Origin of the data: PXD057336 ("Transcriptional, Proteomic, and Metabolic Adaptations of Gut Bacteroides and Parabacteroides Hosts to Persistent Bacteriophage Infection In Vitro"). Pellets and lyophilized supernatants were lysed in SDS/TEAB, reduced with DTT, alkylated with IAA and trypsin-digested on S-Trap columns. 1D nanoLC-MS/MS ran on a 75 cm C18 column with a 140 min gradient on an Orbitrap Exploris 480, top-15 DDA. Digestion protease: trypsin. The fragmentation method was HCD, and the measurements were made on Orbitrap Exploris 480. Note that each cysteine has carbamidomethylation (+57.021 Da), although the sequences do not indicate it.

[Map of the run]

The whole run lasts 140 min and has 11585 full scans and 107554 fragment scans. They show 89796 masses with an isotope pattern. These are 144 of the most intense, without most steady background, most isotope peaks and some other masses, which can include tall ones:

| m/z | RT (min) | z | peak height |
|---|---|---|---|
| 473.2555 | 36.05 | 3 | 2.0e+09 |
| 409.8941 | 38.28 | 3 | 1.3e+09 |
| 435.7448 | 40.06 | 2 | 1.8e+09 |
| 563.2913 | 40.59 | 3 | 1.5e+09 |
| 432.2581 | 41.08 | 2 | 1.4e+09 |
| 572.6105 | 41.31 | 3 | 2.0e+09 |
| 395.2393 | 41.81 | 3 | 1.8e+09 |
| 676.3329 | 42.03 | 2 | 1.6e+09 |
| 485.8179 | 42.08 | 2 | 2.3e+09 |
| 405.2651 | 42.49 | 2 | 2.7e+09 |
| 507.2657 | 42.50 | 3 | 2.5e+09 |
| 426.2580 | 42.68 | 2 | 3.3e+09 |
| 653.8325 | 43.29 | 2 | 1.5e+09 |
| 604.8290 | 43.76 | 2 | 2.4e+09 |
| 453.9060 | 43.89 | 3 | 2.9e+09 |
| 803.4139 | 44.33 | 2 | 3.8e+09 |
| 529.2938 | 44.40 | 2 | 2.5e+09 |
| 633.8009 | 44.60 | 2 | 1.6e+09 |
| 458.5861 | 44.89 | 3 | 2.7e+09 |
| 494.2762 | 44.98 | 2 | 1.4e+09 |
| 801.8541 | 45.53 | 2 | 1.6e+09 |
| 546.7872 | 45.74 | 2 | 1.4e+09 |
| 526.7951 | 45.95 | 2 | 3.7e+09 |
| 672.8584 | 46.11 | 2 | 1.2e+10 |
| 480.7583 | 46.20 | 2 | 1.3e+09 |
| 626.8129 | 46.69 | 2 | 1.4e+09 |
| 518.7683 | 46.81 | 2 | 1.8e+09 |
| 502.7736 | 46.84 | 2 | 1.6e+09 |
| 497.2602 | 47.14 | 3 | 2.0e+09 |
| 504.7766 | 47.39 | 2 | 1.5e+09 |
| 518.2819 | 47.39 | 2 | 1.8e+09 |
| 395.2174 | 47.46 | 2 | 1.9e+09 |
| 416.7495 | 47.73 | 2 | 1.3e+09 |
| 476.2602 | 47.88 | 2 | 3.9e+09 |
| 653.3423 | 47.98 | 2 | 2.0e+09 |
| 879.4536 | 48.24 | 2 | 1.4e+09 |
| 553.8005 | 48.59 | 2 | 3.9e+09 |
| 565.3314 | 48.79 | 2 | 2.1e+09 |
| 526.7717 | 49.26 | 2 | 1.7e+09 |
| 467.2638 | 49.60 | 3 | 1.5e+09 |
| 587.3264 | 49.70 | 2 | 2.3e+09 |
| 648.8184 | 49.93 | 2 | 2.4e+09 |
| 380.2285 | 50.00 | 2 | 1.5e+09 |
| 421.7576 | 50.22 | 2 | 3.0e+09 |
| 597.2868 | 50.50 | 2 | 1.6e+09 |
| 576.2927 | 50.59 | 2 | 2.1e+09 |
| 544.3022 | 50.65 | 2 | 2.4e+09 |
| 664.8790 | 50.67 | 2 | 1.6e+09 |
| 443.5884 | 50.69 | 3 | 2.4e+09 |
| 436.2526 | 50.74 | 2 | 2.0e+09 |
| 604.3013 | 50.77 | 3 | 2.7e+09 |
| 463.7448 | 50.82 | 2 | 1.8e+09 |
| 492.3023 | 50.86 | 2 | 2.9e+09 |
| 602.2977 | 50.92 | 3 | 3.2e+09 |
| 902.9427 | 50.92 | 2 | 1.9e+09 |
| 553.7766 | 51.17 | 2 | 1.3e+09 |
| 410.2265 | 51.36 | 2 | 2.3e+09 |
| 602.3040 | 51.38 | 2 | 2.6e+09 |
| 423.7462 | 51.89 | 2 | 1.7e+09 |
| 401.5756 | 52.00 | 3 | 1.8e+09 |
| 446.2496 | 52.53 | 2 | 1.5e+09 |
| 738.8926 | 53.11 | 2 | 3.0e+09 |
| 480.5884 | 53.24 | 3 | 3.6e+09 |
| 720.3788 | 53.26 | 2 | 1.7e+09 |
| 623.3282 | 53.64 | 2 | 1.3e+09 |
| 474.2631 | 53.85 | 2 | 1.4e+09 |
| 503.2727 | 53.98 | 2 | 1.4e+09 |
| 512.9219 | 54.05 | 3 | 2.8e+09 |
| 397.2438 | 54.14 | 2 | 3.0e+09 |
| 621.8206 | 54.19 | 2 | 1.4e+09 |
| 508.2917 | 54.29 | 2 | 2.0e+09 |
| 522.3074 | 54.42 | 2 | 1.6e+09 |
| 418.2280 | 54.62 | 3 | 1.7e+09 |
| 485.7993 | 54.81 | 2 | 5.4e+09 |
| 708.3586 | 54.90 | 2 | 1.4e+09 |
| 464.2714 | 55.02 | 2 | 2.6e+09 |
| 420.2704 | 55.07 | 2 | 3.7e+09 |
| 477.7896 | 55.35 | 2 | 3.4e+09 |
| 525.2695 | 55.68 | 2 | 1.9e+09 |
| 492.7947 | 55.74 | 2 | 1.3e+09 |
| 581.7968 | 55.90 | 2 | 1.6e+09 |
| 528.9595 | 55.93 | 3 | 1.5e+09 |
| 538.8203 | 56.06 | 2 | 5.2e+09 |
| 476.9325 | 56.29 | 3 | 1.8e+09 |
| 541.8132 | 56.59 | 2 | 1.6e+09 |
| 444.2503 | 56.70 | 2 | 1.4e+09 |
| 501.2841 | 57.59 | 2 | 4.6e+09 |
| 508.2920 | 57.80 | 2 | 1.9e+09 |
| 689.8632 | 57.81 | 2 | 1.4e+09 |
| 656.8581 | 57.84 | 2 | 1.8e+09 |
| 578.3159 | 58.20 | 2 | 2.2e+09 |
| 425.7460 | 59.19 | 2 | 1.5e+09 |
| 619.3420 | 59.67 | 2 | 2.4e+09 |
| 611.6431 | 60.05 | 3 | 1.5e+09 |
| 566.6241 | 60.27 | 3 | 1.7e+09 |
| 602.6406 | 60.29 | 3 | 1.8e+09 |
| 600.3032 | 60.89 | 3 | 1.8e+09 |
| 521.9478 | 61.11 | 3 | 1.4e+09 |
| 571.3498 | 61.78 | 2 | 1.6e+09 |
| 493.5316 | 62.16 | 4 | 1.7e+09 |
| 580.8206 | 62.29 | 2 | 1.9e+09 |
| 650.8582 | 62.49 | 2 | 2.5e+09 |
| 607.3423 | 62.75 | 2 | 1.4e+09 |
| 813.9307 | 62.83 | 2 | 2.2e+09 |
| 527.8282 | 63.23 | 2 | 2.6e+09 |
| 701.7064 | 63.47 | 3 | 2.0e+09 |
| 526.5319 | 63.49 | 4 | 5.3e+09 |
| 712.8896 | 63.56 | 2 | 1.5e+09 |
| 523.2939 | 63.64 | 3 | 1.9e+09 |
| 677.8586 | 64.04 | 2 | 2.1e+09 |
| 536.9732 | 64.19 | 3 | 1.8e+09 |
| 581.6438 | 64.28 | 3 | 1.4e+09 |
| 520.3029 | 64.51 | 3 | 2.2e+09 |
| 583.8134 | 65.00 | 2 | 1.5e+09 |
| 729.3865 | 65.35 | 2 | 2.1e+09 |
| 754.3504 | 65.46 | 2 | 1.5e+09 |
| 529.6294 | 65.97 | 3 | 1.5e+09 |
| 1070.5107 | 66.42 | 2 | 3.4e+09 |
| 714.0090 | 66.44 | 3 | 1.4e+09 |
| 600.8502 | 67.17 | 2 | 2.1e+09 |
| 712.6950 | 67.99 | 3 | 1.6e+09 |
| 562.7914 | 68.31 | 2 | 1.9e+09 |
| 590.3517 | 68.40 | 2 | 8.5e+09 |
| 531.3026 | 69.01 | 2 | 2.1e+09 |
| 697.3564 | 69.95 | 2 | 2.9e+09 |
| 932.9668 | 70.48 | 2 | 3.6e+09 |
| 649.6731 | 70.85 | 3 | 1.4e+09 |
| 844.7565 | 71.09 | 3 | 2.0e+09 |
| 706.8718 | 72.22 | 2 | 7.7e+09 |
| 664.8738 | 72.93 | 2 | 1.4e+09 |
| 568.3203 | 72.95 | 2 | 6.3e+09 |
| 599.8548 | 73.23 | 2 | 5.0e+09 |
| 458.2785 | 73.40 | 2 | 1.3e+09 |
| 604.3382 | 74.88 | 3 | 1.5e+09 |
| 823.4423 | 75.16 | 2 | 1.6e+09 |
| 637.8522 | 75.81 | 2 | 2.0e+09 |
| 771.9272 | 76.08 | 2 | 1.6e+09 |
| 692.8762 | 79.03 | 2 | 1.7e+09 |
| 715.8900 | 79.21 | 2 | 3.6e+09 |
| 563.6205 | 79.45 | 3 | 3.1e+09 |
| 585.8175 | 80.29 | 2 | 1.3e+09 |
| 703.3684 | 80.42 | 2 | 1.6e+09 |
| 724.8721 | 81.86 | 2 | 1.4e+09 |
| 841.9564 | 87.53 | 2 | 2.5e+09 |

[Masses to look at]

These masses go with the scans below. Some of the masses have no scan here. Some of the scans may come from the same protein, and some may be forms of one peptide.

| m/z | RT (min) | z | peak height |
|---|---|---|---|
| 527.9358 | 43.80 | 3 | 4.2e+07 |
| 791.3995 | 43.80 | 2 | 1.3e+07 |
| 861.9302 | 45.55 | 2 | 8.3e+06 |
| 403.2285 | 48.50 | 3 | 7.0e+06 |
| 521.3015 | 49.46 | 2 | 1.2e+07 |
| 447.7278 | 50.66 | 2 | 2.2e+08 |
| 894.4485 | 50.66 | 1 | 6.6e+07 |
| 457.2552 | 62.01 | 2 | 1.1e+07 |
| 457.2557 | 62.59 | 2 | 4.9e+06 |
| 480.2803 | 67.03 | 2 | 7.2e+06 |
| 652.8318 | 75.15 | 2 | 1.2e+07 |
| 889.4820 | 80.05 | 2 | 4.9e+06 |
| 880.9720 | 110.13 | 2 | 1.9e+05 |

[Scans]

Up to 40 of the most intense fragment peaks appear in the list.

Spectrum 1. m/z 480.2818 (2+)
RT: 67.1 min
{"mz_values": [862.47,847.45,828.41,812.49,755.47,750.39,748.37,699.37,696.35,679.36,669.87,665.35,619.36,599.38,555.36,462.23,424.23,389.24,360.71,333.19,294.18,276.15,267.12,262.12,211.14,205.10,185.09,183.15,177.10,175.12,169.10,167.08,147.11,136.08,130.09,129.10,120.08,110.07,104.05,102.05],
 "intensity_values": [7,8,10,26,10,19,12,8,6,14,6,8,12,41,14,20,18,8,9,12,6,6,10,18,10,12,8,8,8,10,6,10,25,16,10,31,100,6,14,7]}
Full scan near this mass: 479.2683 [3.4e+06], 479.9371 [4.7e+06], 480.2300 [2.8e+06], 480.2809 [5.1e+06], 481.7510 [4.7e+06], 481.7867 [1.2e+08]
Best candidate: FGGVPLIEK
Probability: 90%
Other candidates: FGGVPILEK (10%)
Leucine and isoleucine cannot be told apart here.
Source protein: RagB/SusD family nutrient uptake outer membrane protein (DW712_21950, A0A414L0C4, Bacteroides intestinalis)
What each peak is for the leading candidate:
102.05,Imm-E
120.08,Imm-F
129.10,y1-H2O
130.09,y1-NH3
147.11,y1
177.10,a2
183.15,internal PL-CO
205.10,b2
211.14,internal PL
262.12,b3
276.15,y2
389.24,y3
599.38,y5
755.47,y7
812.49,y8

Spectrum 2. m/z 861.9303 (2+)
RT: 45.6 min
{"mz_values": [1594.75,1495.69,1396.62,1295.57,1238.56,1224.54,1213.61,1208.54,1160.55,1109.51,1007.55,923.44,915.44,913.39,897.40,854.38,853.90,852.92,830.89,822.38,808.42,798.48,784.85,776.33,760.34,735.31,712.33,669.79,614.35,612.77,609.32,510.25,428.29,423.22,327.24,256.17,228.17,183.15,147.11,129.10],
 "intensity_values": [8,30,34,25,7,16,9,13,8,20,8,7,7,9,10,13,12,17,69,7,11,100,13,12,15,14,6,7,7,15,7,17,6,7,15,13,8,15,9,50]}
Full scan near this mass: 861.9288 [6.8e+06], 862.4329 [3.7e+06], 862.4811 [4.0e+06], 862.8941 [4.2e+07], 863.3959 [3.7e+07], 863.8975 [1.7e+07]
Best candidate: KVVTGEGEDAQVSFEK
Probability: 99%
Source protein: DUF3276 family protein (DW712_03630, A0A414LIC2, Bacteroides intestinalis)
What each peak is:
129.10,y1-H2O
147.11,y1
228.17,b2
327.24,b3
423.22,y3
428.29,b4
510.25,y4
609.32,y5
614.35,b6
808.42,y7
852.92,precursor-H2O^2
915.44,b9
923.44,y8
1109.51,y10
1213.61,b12
1238.56,y11
1295.57,y12
1396.62,y13
1495.69,y14
1594.75,y15
Probable co-eluting peptide: GVVMNPVDHPM[Oxidation]GGGEGR, 2+, precursor 862.89. Ions: b3 256.17, y8 776.33, y9 913.39, y12 1224.54

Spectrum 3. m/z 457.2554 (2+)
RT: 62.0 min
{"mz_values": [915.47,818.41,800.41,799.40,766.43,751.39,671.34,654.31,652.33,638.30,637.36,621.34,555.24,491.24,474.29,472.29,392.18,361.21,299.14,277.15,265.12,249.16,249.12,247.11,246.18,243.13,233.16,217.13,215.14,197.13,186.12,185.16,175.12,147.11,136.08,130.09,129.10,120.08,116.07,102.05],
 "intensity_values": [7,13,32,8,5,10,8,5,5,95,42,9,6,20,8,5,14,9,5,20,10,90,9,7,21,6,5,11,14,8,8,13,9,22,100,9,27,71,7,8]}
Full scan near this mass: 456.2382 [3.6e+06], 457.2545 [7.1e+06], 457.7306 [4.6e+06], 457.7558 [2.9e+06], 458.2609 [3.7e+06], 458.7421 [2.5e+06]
Best candidate: IYYLDVK
Probability: 95%
Source protein: DUF3276 family protein (DW712_03630, A0A414LIC2, Bacteroides intestinalis)
What each peak is:
129.10,y1-H2O
130.09,y1-NH3
136.08,Imm-Y
147.11,y1
246.18,y2
249.16,a2
277.15,b2
361.21,y3
392.18,internal YLD
474.29,y4
555.24,internal YYLD
637.36,y5
800.41,y6

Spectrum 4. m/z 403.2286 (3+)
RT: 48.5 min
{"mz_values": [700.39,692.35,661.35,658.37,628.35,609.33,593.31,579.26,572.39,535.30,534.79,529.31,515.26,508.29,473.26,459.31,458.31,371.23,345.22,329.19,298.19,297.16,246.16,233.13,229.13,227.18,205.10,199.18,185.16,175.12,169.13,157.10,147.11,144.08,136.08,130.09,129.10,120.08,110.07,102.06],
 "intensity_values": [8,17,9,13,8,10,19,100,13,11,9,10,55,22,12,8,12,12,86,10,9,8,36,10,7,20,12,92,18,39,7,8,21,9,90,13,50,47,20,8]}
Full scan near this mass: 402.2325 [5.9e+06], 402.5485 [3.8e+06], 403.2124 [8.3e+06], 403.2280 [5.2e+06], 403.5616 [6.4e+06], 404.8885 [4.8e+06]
Best candidate: LKELDTYVAR
Probability: 98%
Source protein: Alkaline phosphatase (DWZ32_09795, A0AB37ME10, Bacteroides intestinalis)
What each peak is:
102.06,Imm-E
136.08,Imm-Y
175.12,y1
229.13,y2-NH3
246.16,y2
345.22,y3
371.23,b3
473.26,b8-NH3^2
508.29,y4
609.33,y5
700.39,b6

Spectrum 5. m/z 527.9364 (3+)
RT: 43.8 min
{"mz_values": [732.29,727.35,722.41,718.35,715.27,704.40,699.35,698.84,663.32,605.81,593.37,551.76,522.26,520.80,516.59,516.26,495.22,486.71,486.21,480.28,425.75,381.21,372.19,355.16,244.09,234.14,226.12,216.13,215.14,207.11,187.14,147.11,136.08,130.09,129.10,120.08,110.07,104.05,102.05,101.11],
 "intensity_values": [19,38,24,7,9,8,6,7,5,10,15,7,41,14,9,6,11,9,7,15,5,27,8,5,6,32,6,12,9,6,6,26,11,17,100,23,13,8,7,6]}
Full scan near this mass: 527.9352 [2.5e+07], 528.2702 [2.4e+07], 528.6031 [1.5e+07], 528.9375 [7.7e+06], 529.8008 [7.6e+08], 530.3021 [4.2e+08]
Best candidate: KGADMNDKEIVFSK
Probability: 99%
Source protein: DUF3276 family protein (DW712_03630, A0A414LIC2, Bacteroides intestinalis)
What each peak is:
101.11,a1
102.05,Imm-E
104.05,Imm-M
120.08,b3-H2O^2
129.10,y1-H2O
130.09,y1-NH3
147.11,y1
216.13,y2-H2O
234.14,y2
244.09,internal GAD
355.16,b4-NH3
372.19,b4
381.21,y3
425.75,y7^2
480.28,y4
486.71,b9-NH3^2
495.22,b9^2
522.26,precursor-NH3^3
551.76,b10^2
593.37,y5
605.81,y10^2
663.32,y11^2
698.84,y12^2
704.40,y6-H2O
715.27,b7-NH3
718.35,b13^2
722.41,y6
727.35,y13^2
732.29,b7

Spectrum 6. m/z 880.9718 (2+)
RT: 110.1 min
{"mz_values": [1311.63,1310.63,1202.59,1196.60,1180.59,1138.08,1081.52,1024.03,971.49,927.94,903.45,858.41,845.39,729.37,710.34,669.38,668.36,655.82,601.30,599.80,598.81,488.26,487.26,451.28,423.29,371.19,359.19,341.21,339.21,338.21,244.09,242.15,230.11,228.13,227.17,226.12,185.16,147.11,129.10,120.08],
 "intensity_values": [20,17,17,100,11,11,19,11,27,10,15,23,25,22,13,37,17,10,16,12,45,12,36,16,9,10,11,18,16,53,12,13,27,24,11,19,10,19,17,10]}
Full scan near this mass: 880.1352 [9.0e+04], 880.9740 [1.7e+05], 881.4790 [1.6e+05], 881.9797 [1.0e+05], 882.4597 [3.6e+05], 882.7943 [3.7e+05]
Best candidate: [Gln->pyro-Glu]-QILLNPQLEQNPGWK
Probability: 99%
Source protein: RagB/SusD family nutrient uptake outer membrane protein (DW712_21950, A0A414L0C4, Bacteroides intestinalis)
What each peak is:
129.10,y1-H2O
147.11,y1
226.12,internal PQ
227.17,internal IL
228.13,internal LN
242.15,internal QL
338.21,b3
341.21,internal LLN
451.28,b4
487.26,y4
598.81,y10^2
601.30,y5
655.82,y11^2
710.34,internal PQLEQN
729.37,y6
858.41,y7
971.49,y8
1081.52,y9-H2O
1196.60,y10
1310.63,y11
1311.63,y11 iso1

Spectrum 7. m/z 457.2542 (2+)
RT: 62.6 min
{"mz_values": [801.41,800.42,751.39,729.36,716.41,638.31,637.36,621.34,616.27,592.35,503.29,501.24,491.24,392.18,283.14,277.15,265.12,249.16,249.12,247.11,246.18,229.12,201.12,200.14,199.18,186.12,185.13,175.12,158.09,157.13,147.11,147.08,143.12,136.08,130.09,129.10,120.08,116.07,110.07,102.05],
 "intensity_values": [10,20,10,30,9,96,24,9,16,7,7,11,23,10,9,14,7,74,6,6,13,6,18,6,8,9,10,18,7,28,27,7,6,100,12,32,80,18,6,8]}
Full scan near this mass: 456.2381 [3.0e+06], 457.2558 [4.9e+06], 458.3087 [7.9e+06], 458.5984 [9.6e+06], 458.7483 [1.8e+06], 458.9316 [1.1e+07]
The same precursor as scan 3. Recurring here: scan 3's b2, y1, y2, y5 and y6.
Best candidate: IYYLDVK
Probability: 90%
Source protein: DUF3276 family protein (DW712_03630, A0A414LIC2, Bacteroides intestinalis)
What each peak is:
129.10,y1-H2O
130.09,y1-NH3
136.08,Imm-Y
147.11,y1
246.18,y2
249.16,a2
277.15,b2
392.18,internal YLD
637.36,y5
800.42,y6

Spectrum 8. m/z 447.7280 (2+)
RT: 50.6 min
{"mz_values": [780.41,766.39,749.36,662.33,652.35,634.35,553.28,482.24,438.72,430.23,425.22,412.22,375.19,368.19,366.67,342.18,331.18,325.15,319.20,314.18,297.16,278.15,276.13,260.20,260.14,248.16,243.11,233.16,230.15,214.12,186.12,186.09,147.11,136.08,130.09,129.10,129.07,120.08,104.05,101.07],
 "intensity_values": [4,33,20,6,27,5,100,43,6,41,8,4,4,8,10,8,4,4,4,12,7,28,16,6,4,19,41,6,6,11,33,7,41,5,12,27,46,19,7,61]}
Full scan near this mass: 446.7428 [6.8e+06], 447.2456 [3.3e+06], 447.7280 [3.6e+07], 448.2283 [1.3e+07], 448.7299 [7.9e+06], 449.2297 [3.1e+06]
Best candidate: GANVAGFMK
Probability: 99%
Source protein: Glutamate dehydrogenase (DWX27_17635, A0A3E4IKB4, Bacteroides intestinalis)
What each peak is:
101.07,a2
104.05,Imm-M
120.08,Imm-F
129.07,b2
129.10,y1-H2O
130.09,y1-NH3
147.11,y1
186.12,internal NV-CO
214.12,internal NV
243.11,b3
260.14,y2-H2O
276.13,internal AGF
278.15,y2
314.18,a4
325.15,b4-NH3
342.18,b4
375.19,y7-NH3^2
425.22,y3
438.72,precursor-H2O^2
482.24,y4
553.28,y5
652.35,y6
749.36,y7-NH3
766.39,y7

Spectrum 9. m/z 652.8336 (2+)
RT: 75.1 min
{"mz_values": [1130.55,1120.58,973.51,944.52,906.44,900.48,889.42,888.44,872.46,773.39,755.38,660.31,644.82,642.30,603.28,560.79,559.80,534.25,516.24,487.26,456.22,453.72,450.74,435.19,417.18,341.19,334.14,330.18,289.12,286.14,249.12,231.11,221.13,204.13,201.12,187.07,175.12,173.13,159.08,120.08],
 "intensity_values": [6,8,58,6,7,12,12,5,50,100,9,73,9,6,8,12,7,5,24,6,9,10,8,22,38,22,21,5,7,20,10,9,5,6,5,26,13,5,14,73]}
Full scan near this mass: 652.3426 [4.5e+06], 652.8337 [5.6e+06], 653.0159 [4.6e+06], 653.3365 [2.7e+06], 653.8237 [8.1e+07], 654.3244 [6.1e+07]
Best candidate: unassigned
Seems to contain ions of: DAFTVLGFDHGK, 2+, precursor 653.82. Ions: b2 187.07, y2 204.13, b3 334.14, y3 341.19, b4 435.19, y4 456.22, b5 534.25, y5 603.28, y6 660.31, y7 773.39, y8 872.46, y9 973.51, y10 1120.58

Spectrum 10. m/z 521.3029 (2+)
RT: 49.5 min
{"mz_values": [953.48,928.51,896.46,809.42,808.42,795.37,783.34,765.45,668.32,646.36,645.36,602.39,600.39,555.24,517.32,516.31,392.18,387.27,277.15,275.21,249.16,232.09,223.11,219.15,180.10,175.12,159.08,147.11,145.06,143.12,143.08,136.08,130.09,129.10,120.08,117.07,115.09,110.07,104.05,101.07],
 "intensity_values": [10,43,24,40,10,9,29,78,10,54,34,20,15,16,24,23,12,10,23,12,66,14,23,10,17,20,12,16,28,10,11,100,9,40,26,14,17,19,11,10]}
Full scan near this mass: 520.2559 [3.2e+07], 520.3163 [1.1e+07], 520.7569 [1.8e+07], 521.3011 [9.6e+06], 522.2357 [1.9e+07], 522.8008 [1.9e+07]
Relative to scan 3, the neutral mass is about 128.10 Da heavier. The peaks in common include scan 3's b2 and y1. Moved by the same mass: that scan's y4 to 602.39 (y5 here), y5 to 765.45 (y6 here), y6 to 928.51 (y7 here).
Best candidate: IYYLDVKK
Probability: 99%
Source protein: DUF3276 family protein (DW712_03630, A0A414LIC2, Bacteroides intestinalis)
What each peak is:
129.10,y1-H2O
130.09,y1-NH3
136.08,Imm-Y
147.11,y1
249.16,a2
275.21,y2
277.15,b2
392.18,internal YLD
602.39,y5
765.45,y6
928.51,y7
Probable co-eluting peptide: SGSYEEVLR, 2+, precursor 520.25. Ions: b2 145.06, y1 175.12, b3 232.09, y3 387.27, y4 516.31, y5 645.36, y6 808.42

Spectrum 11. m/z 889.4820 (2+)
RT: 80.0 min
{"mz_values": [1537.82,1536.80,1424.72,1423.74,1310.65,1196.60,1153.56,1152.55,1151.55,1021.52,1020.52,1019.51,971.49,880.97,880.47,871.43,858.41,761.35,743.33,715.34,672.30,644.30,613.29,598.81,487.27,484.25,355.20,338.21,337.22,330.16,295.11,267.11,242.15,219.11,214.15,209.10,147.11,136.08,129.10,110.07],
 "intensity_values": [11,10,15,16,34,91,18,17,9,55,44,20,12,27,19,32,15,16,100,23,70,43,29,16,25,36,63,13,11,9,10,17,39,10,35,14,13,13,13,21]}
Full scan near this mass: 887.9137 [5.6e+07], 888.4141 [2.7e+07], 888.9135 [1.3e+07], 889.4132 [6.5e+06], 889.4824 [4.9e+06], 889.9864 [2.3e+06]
Against scan 6, the neutral mass is about 17.02 Da heavier. The peaks in common include scan 6's y1, y4, y7, y8, y10, y10^2 and y11.
Best candidate: QILLNPQLEQNPGWK
Probability: 99%
Source protein: RagB/SusD family nutrient uptake outer membrane protein (DW712_21950, A0A414L0C4, Bacteroides intestinalis)
What each peak is:
129.10,y1-H2O
147.11,y1
214.15,a2
242.15,b2
337.22,b3-H2O
338.21,b3-NH3
487.27,y4
598.81,y10^2
858.41,y7
880.47,precursor-H2O^2
880.97,precursor-NH3^2
971.49,y8
1196.60,y10
1310.65,y11
1423.74,y12

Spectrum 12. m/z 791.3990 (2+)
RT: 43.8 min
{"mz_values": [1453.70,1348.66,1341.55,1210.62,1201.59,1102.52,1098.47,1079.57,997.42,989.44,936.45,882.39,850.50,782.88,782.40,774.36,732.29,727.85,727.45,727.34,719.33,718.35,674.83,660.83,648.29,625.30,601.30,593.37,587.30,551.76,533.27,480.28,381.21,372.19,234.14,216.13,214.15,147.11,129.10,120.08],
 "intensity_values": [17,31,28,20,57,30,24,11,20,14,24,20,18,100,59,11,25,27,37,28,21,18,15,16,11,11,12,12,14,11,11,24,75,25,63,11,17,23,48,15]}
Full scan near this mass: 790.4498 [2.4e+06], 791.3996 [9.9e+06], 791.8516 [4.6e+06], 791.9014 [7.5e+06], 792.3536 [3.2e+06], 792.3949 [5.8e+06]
The same neutral mass as scan 5, in a different charge state and at about the same time. Recurring here: scan 5's b7, b10^2, b13^2, y1, y2, y3, y4 and y5.
Best candidate: KGADMNDKEIVFSK
Probability: 99%
Source protein: DUF3276 family protein (DW712_03630, A0A414LIC2, Bacteroides intestinalis)
What each peak is:
120.08,Imm-F
129.10,y1-H2O
147.11,y1
216.13,y2-H2O
234.14,y2
372.19,b4
381.21,y3
480.28,y4
551.76,b10^2
593.37,y5
601.30,b11^2
674.83,b12^2
718.35,b13^2
732.29,b7
782.40,precursor-H2O^2
850.50,y7
989.44,b9
1079.57,y9
1102.52,b10
1201.59,b11
1210.62,y10
1348.66,b12
1453.70,y13
Probable co-eluting peptide: QLNETDYADTEQR, 2+, precursor 791.85. Ions: y4 533.27, y5 648.29, y6 719.33, y7 882.39, y8 997.42, y9 1098.47, y11 1341.55

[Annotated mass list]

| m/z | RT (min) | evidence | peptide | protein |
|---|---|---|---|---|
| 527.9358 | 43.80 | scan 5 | KGADMNDKEIVFSK | DUF3276 family protein (A0A414LIC2) |
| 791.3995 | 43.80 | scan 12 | KGADMNDKEIVFSK | DUF3276 family protein (A0A414LIC2) |
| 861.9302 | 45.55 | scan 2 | KVVTGEGEDAQVSFEK | DUF3276 family protein (A0A414LIC2) |
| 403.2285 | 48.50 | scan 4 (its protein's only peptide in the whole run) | LKELDTYVAR | Alkaline phosphatase (A0AB37ME10) (rests on one peptide) |
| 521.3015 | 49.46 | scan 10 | IYYLDVKK | DUF3276 family protein (A0A414LIC2) |
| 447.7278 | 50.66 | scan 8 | GANVAGFMK | Glutamate dehydrogenase (A0A3E4IKB4) |
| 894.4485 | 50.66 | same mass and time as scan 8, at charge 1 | GANVAGFMK | Glutamate dehydrogenase (A0A3E4IKB4) |
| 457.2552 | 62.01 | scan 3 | IYYLDVK | DUF3276 family protein (A0A414LIC2) |
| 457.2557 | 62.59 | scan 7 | IYYLDVK | DUF3276 family protein (A0A414LIC2) |
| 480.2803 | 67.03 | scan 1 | FGGVPLIEK | RagB/SusD family nutrient uptake outer membrane protein (A0A414L0C4) |
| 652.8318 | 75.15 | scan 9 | no label | - |
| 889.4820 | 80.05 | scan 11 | QILLNPQLEQNPGWK | RagB/SusD family nutrient uptake outer membrane protein (A0A414L0C4) |
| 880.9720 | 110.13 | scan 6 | [Gln->pyro-Glu]-QILLNPQLEQNPGWK | RagB/SusD family nutrient uptake outer membrane protein (A0A414L0C4) |

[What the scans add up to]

- Scans 1, 6 and 11: 2 peptides of RagB/SusD family nutrient uptake outer membrane protein (DW712_21950, A0A414L0C4, Bacteroides intestinalis). These scans cover residues 142-150 and 558-572 of its 572 residues.
- Scans 2, 3, 5, 7, 10 and 12: 4 peptides of DUF3276 family protein (DW712_03630, A0A414LIC2, Bacteroides intestinalis). These scans cover residues 7-20, 28-35 and 50-65 of its 149 residues.